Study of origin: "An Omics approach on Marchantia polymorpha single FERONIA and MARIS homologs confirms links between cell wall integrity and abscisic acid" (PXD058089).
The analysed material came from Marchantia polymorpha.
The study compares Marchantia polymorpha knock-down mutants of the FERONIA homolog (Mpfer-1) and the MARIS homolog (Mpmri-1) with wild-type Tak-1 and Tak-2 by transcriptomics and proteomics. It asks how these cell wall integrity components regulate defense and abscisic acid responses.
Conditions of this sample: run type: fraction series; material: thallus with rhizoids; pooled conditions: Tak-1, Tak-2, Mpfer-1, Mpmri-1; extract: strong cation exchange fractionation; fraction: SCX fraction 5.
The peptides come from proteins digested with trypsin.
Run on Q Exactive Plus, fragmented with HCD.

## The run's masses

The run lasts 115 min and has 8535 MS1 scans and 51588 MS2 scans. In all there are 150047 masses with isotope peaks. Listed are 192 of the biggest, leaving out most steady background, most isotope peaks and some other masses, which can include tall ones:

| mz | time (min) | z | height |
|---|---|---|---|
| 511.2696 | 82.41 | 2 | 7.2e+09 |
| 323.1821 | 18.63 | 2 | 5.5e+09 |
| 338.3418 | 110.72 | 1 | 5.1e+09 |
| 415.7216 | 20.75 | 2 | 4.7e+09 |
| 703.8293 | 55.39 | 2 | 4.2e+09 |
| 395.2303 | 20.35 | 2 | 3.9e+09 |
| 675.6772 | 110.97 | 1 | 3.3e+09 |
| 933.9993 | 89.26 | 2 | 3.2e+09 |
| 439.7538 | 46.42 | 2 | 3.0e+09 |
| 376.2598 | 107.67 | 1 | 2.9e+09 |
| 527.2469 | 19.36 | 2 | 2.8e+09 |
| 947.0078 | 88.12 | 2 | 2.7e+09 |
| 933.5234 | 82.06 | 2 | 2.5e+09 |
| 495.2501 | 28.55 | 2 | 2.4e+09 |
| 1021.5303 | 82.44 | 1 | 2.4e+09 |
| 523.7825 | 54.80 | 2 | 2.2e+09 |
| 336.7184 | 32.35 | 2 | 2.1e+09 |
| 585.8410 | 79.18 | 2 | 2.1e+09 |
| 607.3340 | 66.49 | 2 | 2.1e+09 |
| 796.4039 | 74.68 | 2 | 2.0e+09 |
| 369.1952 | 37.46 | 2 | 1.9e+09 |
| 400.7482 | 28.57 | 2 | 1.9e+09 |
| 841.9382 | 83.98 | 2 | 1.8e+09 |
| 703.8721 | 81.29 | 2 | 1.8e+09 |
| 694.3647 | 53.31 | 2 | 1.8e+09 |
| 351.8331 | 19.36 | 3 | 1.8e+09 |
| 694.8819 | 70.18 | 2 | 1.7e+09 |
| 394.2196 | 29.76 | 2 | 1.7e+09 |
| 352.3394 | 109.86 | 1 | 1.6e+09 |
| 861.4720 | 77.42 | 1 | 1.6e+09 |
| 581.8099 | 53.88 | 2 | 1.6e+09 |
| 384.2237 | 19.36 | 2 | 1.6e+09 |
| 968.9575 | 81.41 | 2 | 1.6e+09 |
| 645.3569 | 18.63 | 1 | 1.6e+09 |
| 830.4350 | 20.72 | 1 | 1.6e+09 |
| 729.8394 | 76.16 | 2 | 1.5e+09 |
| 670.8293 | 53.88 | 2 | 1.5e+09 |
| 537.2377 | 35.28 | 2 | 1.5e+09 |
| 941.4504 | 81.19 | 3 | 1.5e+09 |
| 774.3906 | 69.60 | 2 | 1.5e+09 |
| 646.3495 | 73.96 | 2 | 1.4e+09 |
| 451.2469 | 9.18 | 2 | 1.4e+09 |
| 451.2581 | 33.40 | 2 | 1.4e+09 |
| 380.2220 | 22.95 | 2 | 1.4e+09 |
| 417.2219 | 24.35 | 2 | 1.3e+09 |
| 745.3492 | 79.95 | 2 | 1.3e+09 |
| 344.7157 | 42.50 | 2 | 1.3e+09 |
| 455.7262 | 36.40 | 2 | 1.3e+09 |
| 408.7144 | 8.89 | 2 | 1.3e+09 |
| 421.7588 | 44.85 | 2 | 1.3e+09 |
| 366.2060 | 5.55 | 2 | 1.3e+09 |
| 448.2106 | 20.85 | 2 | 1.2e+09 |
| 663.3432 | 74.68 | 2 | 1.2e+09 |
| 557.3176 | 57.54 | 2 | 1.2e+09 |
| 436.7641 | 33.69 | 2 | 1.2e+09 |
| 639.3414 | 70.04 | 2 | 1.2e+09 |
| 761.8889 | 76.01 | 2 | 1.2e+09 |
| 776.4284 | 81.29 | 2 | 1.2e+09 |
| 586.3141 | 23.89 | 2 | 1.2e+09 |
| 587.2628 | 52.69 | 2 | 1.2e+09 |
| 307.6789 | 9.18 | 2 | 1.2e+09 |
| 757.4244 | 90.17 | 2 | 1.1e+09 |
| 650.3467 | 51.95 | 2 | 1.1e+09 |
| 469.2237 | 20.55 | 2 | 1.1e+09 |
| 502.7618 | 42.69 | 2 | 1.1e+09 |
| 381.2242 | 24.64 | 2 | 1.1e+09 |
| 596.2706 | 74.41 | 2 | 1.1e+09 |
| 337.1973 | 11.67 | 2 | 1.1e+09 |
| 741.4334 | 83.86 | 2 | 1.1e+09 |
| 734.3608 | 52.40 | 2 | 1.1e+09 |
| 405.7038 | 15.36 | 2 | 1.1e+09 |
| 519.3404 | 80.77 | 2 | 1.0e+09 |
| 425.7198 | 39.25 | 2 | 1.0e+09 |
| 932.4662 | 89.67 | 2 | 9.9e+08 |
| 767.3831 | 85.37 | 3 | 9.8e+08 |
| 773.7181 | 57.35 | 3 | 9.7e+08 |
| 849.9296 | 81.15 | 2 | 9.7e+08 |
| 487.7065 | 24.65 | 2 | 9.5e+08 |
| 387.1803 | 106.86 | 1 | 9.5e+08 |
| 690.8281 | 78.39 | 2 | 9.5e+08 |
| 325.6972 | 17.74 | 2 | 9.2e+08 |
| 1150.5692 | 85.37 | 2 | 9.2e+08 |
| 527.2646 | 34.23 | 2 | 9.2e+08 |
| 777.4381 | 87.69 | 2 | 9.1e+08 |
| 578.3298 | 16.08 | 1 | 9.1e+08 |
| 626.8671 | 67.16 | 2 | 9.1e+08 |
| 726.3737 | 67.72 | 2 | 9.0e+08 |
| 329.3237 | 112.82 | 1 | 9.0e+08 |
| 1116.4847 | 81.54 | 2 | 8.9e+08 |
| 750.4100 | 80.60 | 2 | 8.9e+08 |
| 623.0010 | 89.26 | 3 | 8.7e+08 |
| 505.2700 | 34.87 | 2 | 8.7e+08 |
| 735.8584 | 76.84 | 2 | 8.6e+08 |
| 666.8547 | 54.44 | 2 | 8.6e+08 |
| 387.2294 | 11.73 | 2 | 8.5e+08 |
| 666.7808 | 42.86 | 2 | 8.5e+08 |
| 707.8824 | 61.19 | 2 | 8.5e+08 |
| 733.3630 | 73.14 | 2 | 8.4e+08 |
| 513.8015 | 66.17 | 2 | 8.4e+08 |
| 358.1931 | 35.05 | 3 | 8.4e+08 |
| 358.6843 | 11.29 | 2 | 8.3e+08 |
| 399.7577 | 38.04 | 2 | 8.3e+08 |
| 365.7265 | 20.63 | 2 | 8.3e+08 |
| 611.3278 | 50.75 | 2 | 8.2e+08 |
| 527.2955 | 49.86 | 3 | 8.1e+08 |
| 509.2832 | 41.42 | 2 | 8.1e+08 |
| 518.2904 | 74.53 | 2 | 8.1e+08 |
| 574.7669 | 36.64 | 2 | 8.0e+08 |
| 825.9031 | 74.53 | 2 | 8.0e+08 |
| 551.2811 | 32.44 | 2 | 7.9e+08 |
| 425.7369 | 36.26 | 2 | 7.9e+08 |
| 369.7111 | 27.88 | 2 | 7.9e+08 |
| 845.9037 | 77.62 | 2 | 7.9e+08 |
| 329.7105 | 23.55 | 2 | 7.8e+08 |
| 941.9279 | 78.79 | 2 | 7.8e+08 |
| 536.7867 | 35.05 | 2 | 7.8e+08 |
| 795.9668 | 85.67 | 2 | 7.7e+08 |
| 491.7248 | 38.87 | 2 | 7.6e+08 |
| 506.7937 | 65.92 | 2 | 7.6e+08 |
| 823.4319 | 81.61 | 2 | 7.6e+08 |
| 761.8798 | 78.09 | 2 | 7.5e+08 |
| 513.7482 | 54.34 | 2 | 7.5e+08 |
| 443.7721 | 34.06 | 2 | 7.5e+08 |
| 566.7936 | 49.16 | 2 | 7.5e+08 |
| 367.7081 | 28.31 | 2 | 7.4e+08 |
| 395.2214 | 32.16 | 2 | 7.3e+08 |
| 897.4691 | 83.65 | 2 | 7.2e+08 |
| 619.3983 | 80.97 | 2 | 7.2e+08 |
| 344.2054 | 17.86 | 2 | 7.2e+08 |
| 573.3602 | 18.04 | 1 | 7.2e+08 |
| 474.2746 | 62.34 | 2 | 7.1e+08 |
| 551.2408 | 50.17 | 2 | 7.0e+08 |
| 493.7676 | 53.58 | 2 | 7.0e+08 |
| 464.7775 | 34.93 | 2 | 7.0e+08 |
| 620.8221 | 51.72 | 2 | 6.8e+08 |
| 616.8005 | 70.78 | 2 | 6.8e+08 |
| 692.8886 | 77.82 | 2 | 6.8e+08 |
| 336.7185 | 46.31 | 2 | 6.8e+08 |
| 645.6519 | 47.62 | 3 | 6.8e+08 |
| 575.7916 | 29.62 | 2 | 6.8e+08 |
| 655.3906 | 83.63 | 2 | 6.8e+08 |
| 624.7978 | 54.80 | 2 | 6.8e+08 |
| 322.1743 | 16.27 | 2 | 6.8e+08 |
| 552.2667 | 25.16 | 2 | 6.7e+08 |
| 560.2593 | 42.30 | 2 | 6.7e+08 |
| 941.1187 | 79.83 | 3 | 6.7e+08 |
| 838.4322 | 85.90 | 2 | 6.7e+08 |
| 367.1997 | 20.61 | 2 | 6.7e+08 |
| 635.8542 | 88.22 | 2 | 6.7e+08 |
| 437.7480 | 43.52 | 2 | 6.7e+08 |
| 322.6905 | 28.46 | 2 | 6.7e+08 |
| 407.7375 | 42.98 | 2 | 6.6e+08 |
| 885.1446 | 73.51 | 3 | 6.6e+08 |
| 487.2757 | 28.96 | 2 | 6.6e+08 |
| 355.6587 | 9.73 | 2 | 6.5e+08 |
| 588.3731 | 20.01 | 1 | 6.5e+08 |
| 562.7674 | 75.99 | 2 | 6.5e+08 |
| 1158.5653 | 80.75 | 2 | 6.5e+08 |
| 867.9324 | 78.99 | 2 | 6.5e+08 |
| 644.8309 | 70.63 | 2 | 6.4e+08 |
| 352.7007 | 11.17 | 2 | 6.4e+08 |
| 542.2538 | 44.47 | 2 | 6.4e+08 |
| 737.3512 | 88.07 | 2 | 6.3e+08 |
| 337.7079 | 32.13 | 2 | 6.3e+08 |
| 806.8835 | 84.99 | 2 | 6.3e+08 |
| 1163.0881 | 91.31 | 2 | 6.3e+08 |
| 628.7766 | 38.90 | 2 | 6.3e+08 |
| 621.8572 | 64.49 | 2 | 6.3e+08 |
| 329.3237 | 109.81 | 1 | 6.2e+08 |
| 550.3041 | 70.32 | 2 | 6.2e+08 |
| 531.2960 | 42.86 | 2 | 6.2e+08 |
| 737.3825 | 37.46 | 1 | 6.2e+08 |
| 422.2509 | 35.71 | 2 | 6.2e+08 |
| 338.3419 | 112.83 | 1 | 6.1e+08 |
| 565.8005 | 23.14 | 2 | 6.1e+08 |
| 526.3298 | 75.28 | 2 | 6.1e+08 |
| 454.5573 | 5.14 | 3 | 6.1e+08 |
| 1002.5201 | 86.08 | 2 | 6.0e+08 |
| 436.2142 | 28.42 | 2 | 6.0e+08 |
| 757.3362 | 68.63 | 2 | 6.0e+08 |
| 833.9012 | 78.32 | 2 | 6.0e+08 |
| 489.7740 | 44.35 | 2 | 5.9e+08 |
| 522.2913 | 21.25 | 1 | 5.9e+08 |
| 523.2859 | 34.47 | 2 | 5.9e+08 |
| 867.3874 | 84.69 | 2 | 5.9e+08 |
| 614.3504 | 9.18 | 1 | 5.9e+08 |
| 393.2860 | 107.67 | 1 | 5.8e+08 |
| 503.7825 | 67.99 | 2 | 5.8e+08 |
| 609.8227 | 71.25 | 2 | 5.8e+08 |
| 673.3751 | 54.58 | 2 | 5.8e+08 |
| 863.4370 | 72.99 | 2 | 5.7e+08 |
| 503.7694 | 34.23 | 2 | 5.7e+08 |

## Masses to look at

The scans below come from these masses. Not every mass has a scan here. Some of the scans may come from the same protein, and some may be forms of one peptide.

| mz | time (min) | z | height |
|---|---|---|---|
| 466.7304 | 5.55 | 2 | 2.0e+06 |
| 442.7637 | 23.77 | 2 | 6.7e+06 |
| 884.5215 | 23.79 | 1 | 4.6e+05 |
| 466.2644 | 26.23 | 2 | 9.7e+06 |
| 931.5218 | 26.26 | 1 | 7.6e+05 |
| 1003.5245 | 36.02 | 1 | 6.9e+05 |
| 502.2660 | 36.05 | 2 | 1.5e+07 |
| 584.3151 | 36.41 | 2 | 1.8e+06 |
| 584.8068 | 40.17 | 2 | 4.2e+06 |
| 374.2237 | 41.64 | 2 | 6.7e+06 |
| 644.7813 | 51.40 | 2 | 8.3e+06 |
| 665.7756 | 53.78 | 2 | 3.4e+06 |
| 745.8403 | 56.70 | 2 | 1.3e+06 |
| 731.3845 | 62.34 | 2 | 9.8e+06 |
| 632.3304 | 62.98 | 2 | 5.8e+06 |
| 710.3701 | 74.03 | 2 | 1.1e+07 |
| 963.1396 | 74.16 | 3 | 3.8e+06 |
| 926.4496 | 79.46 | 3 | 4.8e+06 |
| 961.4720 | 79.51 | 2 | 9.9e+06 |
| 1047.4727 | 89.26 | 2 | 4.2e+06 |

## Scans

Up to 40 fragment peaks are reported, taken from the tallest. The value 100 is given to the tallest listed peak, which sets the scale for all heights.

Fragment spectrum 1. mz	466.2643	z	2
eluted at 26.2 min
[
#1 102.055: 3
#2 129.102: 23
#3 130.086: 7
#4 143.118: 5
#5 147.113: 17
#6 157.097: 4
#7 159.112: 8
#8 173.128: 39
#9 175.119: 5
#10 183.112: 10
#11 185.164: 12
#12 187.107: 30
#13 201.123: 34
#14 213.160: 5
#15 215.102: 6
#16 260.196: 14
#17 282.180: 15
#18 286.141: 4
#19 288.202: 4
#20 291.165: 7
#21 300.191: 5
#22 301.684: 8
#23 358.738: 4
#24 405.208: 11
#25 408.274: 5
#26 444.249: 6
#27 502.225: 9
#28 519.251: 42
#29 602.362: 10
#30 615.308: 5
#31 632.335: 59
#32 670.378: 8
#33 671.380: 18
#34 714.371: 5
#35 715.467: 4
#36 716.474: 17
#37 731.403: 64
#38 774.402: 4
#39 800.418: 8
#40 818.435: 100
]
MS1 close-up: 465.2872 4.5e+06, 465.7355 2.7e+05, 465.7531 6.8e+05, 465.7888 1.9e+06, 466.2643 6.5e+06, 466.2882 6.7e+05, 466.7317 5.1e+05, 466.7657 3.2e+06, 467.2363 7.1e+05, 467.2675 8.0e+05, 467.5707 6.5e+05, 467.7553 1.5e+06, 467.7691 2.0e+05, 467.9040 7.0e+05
Matched peaks: 129.10 (y1-H2O), 130.09 (y1-NH3), 147.11 (y1), 159.11 (int SV-CO), 173.13 (a2), 183.11 (b2-H2O), 185.16 (int VI-CO), 187.11 (int SV), 201.12 (b2), 213.16 (int VI), 282.18 (b3-H2O), 291.17 (y3), 300.19 (b3), 405.21 (y4), 502.23 (y5-NH3), 519.25 (y5), 615.31 (y6-NH3), 632.34 (y6), 714.37 (y7-NH3), 731.40 (y7), 800.42 (y8-H2O), 818.44 (y8)
Plausible peptides:
* ISVINNGSK | 99%
Source protein: Uncharacterized protein (Mp_1g04340, A0AAF6ALE8)

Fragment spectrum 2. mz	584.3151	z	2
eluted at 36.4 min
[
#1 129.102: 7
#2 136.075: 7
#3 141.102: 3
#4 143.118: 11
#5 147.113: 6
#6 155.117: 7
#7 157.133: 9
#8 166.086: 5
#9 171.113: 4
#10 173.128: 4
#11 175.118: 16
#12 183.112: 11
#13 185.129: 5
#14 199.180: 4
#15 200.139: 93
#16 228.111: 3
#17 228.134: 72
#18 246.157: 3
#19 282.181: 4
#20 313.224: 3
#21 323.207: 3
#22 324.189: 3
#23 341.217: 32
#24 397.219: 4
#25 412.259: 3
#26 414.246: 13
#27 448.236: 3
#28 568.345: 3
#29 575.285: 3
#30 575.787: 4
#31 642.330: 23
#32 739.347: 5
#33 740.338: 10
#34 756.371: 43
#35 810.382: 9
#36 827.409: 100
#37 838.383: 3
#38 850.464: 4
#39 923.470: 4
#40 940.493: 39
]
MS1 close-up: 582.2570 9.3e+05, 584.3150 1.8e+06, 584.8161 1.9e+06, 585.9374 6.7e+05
Matched peaks: 157.13 (int IA-CO), 175.12 (y1), 185.13 (int IA), 200.14 (a2), 228.13 (b2), 246.16 (y2), 313.22 (a3), 323.21 (b3-H2O), 324.19 (b3-NH3), 341.22 (b3), 397.22 (y4-NH3), 412.26 (b4), 414.25 (y4), 642.33 (y7), 739.35 (y8-NH3), 756.37 (y8), 810.38 (y9-NH3), 827.41 (y9), 923.47 (y10-NH3), 940.49 (y10)
Plausible peptides:
* NLIANGGNPAAR | 99%
Source protein: Uncharacterized protein (Mp_1g04340, A0AAF6ALE8)

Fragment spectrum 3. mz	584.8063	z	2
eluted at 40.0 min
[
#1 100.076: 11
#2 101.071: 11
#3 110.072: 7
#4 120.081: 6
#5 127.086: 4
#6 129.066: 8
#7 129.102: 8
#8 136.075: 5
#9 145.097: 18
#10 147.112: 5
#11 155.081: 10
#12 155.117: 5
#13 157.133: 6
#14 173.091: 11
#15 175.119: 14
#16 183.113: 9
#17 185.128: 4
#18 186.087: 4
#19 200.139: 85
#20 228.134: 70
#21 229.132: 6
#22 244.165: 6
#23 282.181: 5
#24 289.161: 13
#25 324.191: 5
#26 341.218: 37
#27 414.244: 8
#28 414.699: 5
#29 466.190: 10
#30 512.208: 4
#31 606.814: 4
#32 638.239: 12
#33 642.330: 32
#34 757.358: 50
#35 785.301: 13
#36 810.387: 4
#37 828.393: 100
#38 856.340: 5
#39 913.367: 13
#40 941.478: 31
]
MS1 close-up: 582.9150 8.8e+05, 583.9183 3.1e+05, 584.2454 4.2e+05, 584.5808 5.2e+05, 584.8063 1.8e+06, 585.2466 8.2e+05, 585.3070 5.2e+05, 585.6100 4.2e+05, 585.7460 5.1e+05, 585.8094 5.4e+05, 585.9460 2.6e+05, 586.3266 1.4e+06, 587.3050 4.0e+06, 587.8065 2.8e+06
Against scan 2, this peptide measures about 0.98 Da heavier. Shared peaks include scan 2's b2, b3, y1, y4 and y7. Moved by the same mass: that scan's y8 to 757.36, y9 to 828.39, y10 to 941.48.
Matched peaks: 157.13 (int IA-CO), 175.12 (y1), 185.13 (int IA), 200.14 (a2), 228.13 (b2), 229.13 (y2-NH3), 324.19 (b3-NH3), 341.22 (b3), 414.24 (y4), 414.70 (y9^2), 642.33 (y7), 757.36 (y8), 828.39 (y9), 941.48 (y10)
Plausible peptides:
* NLIAN[+0.9840]GGNPAAR | 99%
Source protein: Uncharacterized protein (Mp_1g04340, A0AAF6ALE8)

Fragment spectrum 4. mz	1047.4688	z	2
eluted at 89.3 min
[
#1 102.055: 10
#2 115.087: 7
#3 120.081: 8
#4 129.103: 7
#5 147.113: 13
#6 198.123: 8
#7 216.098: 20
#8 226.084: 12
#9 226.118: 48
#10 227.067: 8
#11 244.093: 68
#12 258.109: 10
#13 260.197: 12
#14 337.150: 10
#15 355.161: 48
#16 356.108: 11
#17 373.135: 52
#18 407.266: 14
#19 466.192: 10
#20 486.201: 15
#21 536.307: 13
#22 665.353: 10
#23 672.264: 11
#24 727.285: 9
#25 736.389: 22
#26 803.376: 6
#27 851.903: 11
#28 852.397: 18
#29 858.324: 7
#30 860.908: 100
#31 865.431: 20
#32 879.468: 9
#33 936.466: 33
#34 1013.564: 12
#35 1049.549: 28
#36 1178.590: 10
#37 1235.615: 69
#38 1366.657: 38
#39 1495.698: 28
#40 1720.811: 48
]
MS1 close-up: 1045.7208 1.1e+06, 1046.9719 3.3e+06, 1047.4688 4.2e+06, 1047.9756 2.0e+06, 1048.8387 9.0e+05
Matched peaks: 102.06 (imm E), 120.08 (imm F), 129.10 (y1-H2O), 147.11 (y1), 198.12 (int PQ-CO), 216.10 (a2), 226.08 (b2-H2O), 226.12 (int PQ), 227.07 (b2-NH3), 244.09 (b2), 258.11 (int QE), 260.20 (y2), 337.15 (int EPQ-H2O), 355.16 (int EPQ), 356.11 (b3-NH3), 373.14 (b3), 407.27 (y3), 486.20 (int PQEM), 536.31 (y4), 665.35 (y5), 672.26 (int PQEMGE), 727.29 (b6), 736.39 (y6), 803.38 (y14-H2O^2), 851.90 (y15-H2O^2), 852.40 (y15-NH3^2), 858.32 (b7), 860.91 (y15^2), 865.43 (y7), 936.47 (y8), 1049.55 (y9), 1178.59 (y10), 1235.62 (y11), 1366.66 (y12), 1495.70 (y13), 1720.81 (y15)
Plausible peptides:
* NEEPQEMGELAEAEEFLK at M+1 | 90%
Source protein: GDT1 family protein (AXG93_1433s1250, A0A176WBL9)

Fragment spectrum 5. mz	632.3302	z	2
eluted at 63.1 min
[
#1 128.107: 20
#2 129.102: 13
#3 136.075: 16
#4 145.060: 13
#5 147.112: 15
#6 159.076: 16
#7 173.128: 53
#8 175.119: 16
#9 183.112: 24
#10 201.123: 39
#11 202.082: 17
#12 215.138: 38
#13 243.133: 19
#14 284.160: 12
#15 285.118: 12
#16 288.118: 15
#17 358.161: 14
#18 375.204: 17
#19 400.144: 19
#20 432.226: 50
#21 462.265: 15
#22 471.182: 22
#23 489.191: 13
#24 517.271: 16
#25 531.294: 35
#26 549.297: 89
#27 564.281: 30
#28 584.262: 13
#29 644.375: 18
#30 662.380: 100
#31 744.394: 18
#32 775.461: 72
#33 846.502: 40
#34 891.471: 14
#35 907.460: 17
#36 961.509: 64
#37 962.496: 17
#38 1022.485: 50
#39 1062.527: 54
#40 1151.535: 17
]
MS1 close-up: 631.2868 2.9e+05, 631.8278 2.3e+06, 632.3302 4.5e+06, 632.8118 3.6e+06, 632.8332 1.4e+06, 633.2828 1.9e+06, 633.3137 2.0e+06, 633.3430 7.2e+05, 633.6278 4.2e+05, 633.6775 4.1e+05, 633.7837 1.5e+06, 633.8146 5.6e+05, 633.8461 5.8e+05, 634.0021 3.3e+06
Matched peaks: 145.06 (b2), 159.08 (int GT), 173.13 (int LS-CO), 175.12 (y1), 183.11 (int LS-H2O), 201.12 (int LS), 202.08 (b3), 285.12 (b4-H2O), 288.12 (int TDA), 400.14 (b5-H2O), 462.27 (y4), 471.18 (b6-H2O), 489.19 (b6), 549.30 (y5), 584.26 (b7-H2O), 644.38 (y6-H2O), 662.38 (y6), 775.46 (y7), 846.50 (y8)
Plausible peptides:
* SGGTDALLSTVSR | 99%
Source protein: GDT1 family protein (AXG93_1433s1250, A0A176WBL9)
Looks chimeric with: IEDYNLDNIR, charge 2, m/z 632.81; its peaks: 243.13 (b2), 358.16 (b3), 517.27 (y4), 744.39 (y6), 907.46 (y7), 1022.49 (y8), 1151.54 (y9)

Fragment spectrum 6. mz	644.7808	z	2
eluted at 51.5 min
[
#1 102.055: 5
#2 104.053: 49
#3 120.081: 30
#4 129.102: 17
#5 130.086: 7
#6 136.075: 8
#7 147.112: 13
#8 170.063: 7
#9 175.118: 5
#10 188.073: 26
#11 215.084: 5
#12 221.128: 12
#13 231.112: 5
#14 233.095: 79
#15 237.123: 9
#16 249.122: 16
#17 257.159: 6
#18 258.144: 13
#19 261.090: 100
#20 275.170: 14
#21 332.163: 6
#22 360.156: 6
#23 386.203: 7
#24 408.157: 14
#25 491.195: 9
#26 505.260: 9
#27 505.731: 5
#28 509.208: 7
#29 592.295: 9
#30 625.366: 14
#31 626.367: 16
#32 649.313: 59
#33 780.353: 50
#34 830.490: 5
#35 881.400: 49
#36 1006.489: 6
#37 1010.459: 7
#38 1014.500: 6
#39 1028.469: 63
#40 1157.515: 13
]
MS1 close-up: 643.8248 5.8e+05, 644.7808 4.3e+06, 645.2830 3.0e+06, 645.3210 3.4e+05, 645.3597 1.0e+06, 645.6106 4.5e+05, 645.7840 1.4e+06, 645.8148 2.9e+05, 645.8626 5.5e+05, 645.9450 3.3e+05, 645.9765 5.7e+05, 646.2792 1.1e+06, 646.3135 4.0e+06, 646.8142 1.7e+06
Matched peaks: 102.06 (imm E), 104.05 (imm M), 120.08 (imm F), 129.10 (y1-H2O), 130.09 (y1-NH3), 147.11 (y1), 221.13 (int FT-CO), 231.11 (int FT-H2O), 233.10 (a2), 249.12 (int FT), 257.16 (y2-H2O), 258.14 (y2-NH3), 261.09 (b2), 275.17 (y2), 386.20 (y3-H2O), 408.16 (b3), 491.20 (b4-H2O), 505.26 (y4), 505.73 (y9-H2O^2), 509.21 (b4), 592.30 (y5), 649.31 (y6), 780.35 (y7), 881.40 (y8), 1010.46 (y9-H2O), 1028.47 (y9), 1157.52 (y10)
Plausible peptides:
* MEFTMGSTEQK | 99%
Source protein: Uncharacterized protein (Mp_1g04340, A0AAF6ALE8)

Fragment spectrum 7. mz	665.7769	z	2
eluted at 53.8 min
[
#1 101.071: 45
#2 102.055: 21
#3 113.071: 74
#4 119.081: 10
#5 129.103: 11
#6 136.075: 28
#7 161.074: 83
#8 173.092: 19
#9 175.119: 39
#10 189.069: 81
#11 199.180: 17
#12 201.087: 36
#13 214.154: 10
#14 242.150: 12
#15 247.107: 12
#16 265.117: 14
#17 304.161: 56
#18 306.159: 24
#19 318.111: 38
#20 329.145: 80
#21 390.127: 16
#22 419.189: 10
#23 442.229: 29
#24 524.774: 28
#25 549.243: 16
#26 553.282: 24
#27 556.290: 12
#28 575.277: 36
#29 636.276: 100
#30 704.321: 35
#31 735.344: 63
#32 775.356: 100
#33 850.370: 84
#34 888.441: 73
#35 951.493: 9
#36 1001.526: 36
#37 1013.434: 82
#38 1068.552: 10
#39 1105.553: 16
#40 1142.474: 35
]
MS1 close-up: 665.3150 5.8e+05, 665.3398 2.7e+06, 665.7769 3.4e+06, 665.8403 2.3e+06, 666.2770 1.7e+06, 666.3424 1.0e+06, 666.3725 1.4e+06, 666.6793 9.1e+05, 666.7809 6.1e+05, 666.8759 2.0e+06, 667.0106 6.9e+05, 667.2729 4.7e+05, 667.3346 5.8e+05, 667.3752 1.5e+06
Matched peaks: 102.06 (imm E), 136.08 (imm Y), 161.07 (a2), 175.12 (y1), 189.07 (b2), 306.16 (y2), 318.11 (b3), 549.24 (y4), 636.28 (y5), 735.34 (y6), 850.37 (y7), 1013.43 (y8), 1142.47 (y9)
Plausible peptides:
* GMEYDVSNEMR | 99%
Source protein: Major facilitator superfamily (MFS) profile domain-containing protein (Mp_6g14990, A0AAF6BS65)
Looks chimeric with: AEQLLAEGVDER, charge 2, m/z 665.34; its peaks: 201.09 (b2), 304.16 (y2), 329.15 (b3), 419.19 (y3), 442.23 (b4), 575.28 (y5), 704.32 (y6), 775.36 (y7), 888.44 (y8), 1001.53 (y9)

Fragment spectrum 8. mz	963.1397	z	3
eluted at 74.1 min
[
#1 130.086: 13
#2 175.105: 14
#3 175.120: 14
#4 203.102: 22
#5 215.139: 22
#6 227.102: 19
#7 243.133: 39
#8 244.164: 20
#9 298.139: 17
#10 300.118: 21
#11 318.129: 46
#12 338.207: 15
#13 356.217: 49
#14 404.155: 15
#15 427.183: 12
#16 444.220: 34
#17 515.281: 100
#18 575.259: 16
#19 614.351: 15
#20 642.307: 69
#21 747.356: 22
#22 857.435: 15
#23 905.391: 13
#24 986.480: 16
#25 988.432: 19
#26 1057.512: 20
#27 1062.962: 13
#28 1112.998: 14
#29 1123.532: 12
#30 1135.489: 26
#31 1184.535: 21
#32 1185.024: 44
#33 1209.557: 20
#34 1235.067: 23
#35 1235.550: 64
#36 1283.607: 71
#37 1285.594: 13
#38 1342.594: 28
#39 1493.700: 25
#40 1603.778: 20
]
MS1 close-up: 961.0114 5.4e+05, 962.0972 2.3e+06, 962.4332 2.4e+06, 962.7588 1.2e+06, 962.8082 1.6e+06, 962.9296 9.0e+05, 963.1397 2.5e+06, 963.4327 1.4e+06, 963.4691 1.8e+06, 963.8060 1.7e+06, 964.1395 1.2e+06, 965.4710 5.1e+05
Matched peaks: no ion series assigned
Plausible peptides: no reliable match

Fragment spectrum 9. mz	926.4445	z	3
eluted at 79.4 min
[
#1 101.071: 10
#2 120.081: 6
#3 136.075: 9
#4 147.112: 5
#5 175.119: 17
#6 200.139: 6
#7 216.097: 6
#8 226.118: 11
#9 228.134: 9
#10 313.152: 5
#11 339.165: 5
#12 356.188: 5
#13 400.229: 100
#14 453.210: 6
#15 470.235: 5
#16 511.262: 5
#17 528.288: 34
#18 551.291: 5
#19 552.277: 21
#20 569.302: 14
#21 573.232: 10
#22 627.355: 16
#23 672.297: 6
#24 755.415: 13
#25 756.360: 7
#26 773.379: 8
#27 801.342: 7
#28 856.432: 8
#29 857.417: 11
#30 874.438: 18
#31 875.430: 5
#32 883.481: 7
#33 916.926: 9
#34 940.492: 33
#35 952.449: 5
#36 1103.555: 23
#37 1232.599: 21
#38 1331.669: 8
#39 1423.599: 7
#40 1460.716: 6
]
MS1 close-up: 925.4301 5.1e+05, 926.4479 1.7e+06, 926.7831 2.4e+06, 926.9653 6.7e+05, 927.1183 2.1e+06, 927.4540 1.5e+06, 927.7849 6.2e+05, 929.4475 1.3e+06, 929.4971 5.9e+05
Matched peaks: 101.07 (a1), 120.08 (imm F), 136.08 (imm Y), 175.12 (y1), 200.14 (a2), 216.10 (int QS), 226.12 (int PQ), 228.13 (b2), 313.15 (int PQS), 339.17 (b3-NH3), 356.19 (b3), 400.23 (y3), 453.21 (b4-NH3), 470.24 (b4), 511.26 (y4-NH3), 528.29 (y4), 551.29 (b5-H2O), 552.28 (y9^2), 569.30 (b5), 573.23 (int PQSME), 627.36 (y5), 672.30 (int PQSMEV), 755.42 (y6), 756.36 (b7-NH3), 856.43 (b8-H2O), 857.42 (b8-NH3), 874.44 (b8), 940.49 (y8), 952.45 (y16^2), 1103.56 (y9), 1232.60 (y10), 1331.67 (y11), 1460.72 (y12)
Plausible peptides:
* QVQNVGFTPQSMEVEYGQQVQPQR | 99%
Source protein: Uncharacterized protein (Mp_1g04340, A0AAF6ALE8)

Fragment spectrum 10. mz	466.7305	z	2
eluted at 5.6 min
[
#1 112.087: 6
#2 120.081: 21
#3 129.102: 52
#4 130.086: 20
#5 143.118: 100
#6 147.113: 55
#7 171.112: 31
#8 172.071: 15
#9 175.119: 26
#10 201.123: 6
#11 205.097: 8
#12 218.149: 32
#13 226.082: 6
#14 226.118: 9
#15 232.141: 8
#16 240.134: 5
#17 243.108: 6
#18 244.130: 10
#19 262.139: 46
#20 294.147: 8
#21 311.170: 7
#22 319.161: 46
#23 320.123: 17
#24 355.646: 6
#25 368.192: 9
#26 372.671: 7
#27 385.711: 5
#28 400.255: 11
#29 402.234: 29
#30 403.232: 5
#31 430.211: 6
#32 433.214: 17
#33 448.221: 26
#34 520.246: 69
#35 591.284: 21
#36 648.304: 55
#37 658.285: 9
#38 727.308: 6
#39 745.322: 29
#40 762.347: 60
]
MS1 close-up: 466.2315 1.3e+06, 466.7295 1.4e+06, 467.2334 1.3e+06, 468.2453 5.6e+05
Matched peaks: 112.09 (imm R-NH3), 143.12 (a2), 171.11 (b2), 172.07 (int NG), 175.12 (y1), 232.14 (y2), 243.11 (int NGA), 372.67 (y8-H2O^2), 433.21 (y4), 520.25 (y5), 591.28 (y6), 648.30 (y7), 745.32 (y8-NH3), 762.35 (y8)
Plausible peptides:
* GLNGASNSGR | 99%
Source protein: RING-type E3 ubiquitin transferase (MARPO_0012s0113, A0A2R6XJB6)

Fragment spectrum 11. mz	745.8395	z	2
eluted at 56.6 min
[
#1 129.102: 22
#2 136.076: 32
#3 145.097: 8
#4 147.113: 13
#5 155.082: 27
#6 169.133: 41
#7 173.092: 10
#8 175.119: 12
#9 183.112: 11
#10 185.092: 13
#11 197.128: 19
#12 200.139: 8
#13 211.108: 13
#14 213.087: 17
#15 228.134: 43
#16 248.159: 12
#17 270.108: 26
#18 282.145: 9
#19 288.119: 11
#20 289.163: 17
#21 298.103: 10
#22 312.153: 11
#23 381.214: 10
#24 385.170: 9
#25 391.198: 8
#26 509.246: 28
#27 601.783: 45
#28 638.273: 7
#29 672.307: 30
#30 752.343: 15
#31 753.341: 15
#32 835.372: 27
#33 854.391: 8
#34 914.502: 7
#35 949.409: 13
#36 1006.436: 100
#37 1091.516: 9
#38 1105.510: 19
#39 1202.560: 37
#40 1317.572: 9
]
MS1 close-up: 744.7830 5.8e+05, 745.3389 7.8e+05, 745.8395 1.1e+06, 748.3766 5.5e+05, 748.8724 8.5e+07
Matched peaks: 136.08 (imm Y), 145.10 (a2), 155.08 (b2-H2O), 169.13 (int PV-CO), 173.09 (b2), 175.12 (y1), 185.09 (int DP-CO), 197.13 (int PV), 213.09 (int DP), 270.11 (b3-H2O), 288.12 (b3), 289.16 (y3), 312.15 (int DPV), 385.17 (b4), 509.25 (y5), 601.78 (y11^2), 638.27 (b7-NH3), 672.31 (y6), 835.37 (y7), 949.41 (y8), 1006.44 (y9), 1105.51 (y10), 1202.56 (y11), 1317.57 (y12)
Plausible peptides:
* ATDPVGNYYGYGGR at M+1 | 99%
Source protein: Fe2OG dioxygenase domain-containing protein (AXG93_2446s1220, A0A176W6M5)

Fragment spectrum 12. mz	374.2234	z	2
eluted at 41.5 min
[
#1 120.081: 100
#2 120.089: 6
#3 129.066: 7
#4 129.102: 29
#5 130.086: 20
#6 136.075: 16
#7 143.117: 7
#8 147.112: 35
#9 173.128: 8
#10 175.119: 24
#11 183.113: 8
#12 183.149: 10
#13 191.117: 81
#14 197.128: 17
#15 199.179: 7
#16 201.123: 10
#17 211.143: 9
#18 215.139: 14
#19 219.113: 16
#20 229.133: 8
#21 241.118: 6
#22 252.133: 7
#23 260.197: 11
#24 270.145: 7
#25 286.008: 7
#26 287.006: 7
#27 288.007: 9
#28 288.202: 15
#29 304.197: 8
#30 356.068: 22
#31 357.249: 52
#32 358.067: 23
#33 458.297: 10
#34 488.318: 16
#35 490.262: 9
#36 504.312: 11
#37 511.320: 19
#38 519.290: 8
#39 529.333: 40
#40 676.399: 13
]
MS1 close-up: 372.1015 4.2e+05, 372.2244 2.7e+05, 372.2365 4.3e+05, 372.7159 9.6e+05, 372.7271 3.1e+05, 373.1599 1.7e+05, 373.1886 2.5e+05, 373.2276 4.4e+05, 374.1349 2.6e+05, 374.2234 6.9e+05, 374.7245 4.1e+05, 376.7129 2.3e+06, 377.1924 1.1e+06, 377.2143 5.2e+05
Matched peaks: 120.08 (imm F), 129.10 (y1-H2O), 130.09 (y1-NH3), 147.11 (y1), 183.15 (int PL-CO), 191.12 (a2), 211.14 (int PL), 219.11 (b2), 252.13 (int ATP-H2O), 260.20 (y2), 270.15 (int ATP), 357.25 (y3), 458.30 (y4), 511.32 (y5-H2O), 529.33 (y5), 676.40 (y6)
Plausible peptides:
* AFATPLK | 99%
Source protein: Uncharacterized protein (Mp_1g04340, A0AAF6ALE8)

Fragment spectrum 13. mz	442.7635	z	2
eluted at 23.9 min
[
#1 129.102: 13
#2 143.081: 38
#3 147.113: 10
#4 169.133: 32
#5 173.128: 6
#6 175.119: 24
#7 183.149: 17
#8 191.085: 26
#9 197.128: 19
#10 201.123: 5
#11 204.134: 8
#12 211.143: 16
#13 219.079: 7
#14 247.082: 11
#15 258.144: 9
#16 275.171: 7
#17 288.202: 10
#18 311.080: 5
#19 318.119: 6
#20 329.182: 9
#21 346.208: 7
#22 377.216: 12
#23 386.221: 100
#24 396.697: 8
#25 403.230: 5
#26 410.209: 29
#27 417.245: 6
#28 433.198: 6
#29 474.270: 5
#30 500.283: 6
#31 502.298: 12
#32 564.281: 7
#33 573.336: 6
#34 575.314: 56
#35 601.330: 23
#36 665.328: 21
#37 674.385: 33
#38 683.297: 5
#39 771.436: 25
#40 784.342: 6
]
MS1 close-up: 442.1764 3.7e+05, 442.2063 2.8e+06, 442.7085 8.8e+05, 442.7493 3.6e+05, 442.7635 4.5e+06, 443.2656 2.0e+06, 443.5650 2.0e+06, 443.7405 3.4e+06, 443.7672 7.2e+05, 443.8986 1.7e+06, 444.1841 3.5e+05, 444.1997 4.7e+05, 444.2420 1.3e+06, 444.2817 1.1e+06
Matched peaks: 129.10 (y1-H2O), 143.08 (int AA), 147.11 (y1), 169.13 (int PV-CO), 173.13 (int VT-CO), 183.15 (a2), 197.13 (int PV), 201.12 (int VT), 204.13 (y2), 211.14 (b2), 258.14 (y3-NH3), 275.17 (y3), 329.18 (y4-NH3), 346.21 (y4), 377.22 (y8-H2O^2), 386.22 (y8^2), 474.27 (y5), 575.31 (y6), 674.39 (y7), 771.44 (y8)
Plausible peptides:
* LPVTQAAGK | 99%
Source protein: Uncharacterized protein (Mp_1g04340, A0AAF6ALE8)

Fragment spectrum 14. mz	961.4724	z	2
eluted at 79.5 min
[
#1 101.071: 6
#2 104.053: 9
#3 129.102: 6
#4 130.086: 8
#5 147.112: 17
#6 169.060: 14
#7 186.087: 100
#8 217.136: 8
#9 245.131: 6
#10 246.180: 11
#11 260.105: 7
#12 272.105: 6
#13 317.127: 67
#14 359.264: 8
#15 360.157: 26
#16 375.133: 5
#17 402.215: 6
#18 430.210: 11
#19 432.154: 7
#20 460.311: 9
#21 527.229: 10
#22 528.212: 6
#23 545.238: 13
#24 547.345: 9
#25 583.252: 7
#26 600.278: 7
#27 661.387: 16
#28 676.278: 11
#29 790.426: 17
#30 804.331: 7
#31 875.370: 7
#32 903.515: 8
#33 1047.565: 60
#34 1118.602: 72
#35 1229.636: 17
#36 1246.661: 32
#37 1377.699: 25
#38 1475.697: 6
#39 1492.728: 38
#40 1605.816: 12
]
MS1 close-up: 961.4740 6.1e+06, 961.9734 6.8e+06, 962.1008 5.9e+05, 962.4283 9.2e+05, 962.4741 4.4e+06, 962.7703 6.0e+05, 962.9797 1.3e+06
Matched peaks: 101.07 (imm Q), 104.05 (imm M), 129.10 (y1-H2O), 130.09 (y1-NH3), 147.11 (y1), 169.06 (b2-NH3), 186.09 (b2), 217.14 (int ML-CO), 245.13 (int ML), 246.18 (y2), 260.11 (int QM), 317.13 (b3), 359.26 (y3), 360.16 (int MLD), 375.13 (int DMQ), 402.22 (a4), 430.21 (b4), 460.31 (y4), 527.23 (b5-H2O), 528.21 (b5-NH3), 545.24 (b5), 547.35 (y5), 661.39 (y6), 676.28 (b6), 790.43 (y7), 804.33 (b7), 875.37 (b8), 903.52 (y8), 1047.57 (y10), 1118.60 (y11), 1229.64 (y12-NH3), 1246.66 (y12), 1377.70 (y13), 1475.70 (y14-NH3), 1492.73 (y14), 1605.82 (y15)
Plausible peptides:
* GQMLDMQASGLENSTLVK | 99%
Source protein: Tr-type G domain-containing protein (AXG93_3661s1100, A0A176VMC3)

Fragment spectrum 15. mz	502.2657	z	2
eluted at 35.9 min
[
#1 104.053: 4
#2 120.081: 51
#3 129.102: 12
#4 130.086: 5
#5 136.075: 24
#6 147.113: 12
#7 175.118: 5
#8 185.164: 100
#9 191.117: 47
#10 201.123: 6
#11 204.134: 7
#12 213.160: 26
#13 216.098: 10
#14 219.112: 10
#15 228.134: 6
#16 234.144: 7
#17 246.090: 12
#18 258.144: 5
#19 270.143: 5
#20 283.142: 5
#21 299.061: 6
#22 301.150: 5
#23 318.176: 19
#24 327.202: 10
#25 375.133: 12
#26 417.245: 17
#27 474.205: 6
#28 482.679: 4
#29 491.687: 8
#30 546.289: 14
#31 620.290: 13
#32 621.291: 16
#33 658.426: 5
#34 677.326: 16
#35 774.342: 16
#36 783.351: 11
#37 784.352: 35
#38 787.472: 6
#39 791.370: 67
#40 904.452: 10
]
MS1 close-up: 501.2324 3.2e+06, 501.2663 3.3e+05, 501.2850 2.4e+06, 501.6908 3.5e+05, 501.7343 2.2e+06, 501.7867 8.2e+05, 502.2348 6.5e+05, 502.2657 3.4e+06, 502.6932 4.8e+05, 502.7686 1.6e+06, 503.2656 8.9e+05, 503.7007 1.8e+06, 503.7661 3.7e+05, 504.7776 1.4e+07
Matched peaks: 104.05 (imm M), 129.10 (y1-H2O), 130.09 (y1-NH3), 147.11 (y1), 185.16 (a2), 204.13 (y2), 213.16 (b2), 228.13 (int IN), 246.09 (int NM), 301.15 (y3-NH3), 318.18 (y3), 327.20 (b3), 375.13 (int NME), 417.25 (y4), 546.29 (y5), 677.33 (y6), 774.34 (y7-NH3), 791.37 (y7), 904.45 (y8)
Plausible peptides:
* VINMEVNGK | 99%
Source protein: Tr-type G domain-containing protein (AXG93_3661s1100, A0A176VMC3)

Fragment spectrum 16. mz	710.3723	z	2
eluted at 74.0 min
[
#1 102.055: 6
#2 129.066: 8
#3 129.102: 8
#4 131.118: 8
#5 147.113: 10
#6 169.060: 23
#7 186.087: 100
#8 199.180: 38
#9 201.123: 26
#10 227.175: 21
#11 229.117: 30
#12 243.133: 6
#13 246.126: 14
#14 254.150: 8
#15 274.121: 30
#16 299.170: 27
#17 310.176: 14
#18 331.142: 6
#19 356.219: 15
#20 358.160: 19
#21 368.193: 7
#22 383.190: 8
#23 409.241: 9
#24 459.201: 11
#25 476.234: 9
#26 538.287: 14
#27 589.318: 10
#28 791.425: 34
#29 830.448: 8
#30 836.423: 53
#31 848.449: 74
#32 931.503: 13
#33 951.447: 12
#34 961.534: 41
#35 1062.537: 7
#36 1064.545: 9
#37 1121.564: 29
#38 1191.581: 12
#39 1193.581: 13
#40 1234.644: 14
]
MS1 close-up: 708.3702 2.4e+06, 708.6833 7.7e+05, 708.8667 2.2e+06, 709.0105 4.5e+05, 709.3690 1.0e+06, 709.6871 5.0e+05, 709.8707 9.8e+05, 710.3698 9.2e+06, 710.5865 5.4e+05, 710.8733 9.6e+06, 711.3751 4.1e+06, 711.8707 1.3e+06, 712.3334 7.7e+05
Matched peaks: 102.06 (imm E), 129.10 (y1-H2O), 147.11 (y1), 169.06 (b2-NH3), 186.09 (b2), 246.13 (int LC[+57.0215]-CO), 254.15 (int PGV), 274.12 (int LC[+57.0215]), 299.17 (b3), 310.18 (y2), 331.14 (int C[+57.0215]LG), 383.19 (int PGVE), 409.24 (y3), 459.20 (b4), 538.29 (y4), 791.43 (y7), 848.45 (y8), 961.53 (y9), 1121.56 (y10), 1234.64 (y11)
Plausible peptides:
* GQLC[+57.0215]LGPGVEVYK | 99%
Source protein: Tr-type G domain-containing protein (AXG93_3661s1100, A0A176VMC3)
Looks chimeric with: VEEMTQILEAEK, charge 2, m/z 710.35; its peaks: 229.12 (b2), 358.16 (b3), 476.23 (y4), 589.32 (y5), 931.50 (y8)

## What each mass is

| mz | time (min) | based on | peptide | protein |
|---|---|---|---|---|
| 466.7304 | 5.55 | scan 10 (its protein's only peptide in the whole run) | GLNGASNSGR | RING-type E3 ubiquitin transferase (A0A2R6XJB6) (rests on one peptide) |
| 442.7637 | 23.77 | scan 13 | LPVTQAAGK | Uncharacterized protein (A0AAF6ALE8) |
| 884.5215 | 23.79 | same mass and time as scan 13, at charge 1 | LPVTQAAGK | Uncharacterized protein (A0AAF6ALE8) |
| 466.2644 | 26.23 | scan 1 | ISVINNGSK | Uncharacterized protein (A0AAF6ALE8) |
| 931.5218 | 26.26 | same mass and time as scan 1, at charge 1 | ISVINNGSK | Uncharacterized protein (A0AAF6ALE8) |
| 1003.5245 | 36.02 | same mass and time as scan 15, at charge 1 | VINMEVNGK | Tr-type G domain-containing protein (A0A176VMC3) |
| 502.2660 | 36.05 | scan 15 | VINMEVNGK | Tr-type G domain-containing protein (A0A176VMC3) |
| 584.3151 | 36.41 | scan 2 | NLIANGGNPAAR | Uncharacterized protein (A0AAF6ALE8) |
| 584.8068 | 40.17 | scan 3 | NLIAN[+0.9840]GGNPAAR | Uncharacterized protein (A0AAF6ALE8) |
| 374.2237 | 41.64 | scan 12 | AFATPLK | Uncharacterized protein (A0AAF6ALE8) |
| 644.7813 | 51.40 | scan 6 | MEFTMGSTEQK | Uncharacterized protein (A0AAF6ALE8) |
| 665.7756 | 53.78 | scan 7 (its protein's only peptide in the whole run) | GMEYDVSNEMR | Major facilitator superfamily (MFS) profile domain-containing protein (A0AAF6BS65) (rests on one peptide) |
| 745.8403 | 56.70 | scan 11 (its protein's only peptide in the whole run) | ATDPVGNYYGYGGR at M+1 | Fe2OG dioxygenase domain-containing protein (A0A176W6M5) (rests on one peptide) |
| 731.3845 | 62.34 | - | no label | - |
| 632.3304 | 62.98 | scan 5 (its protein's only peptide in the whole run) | SGGTDALLSTVSR | GDT1 family protein (A0A176WBL9) (rests on one peptide) |
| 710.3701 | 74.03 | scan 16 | GQLC[+57.0215]LGPGVEVYK | Tr-type G domain-containing protein (A0A176VMC3) |
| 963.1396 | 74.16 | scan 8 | no label | - |
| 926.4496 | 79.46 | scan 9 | QVQNVGFTPQSMEVEYGQQVQPQR | Uncharacterized protein (A0AAF6ALE8) |
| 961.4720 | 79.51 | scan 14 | GQMLDMQASGLENSTLVK | Tr-type G domain-containing protein (A0A176VMC3) |
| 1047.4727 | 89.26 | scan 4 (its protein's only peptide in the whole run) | NEEPQEMGELAEAEEFLK at M+1 | GDT1 family protein (A0A176WBL9) (rests on one peptide) |

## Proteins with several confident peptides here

- Scans 1, 2, 3, 6, 9, 12 and 13: 6 peptides of Uncharacterized protein (Mp_1g04340, A0AAF6ALE8). These scans cover residues 10-20, 52-63, 94-102, 104-110, 150-158 and 181-204 of its 255 residues.
- Scans 4 and 5: 2 peptides of GDT1 family protein (AXG93_1433s1250, A0A176WBL9). These scans cover residues 148-160 and 260-277 of its 374 residues.
- Scans 14, 15 and 16: 3 peptides of Tr-type G domain-containing protein (AXG93_3661s1100, A0A176VMC3). These scans cover residues 479-487, 516-533 and 600-612 of its 737 residues.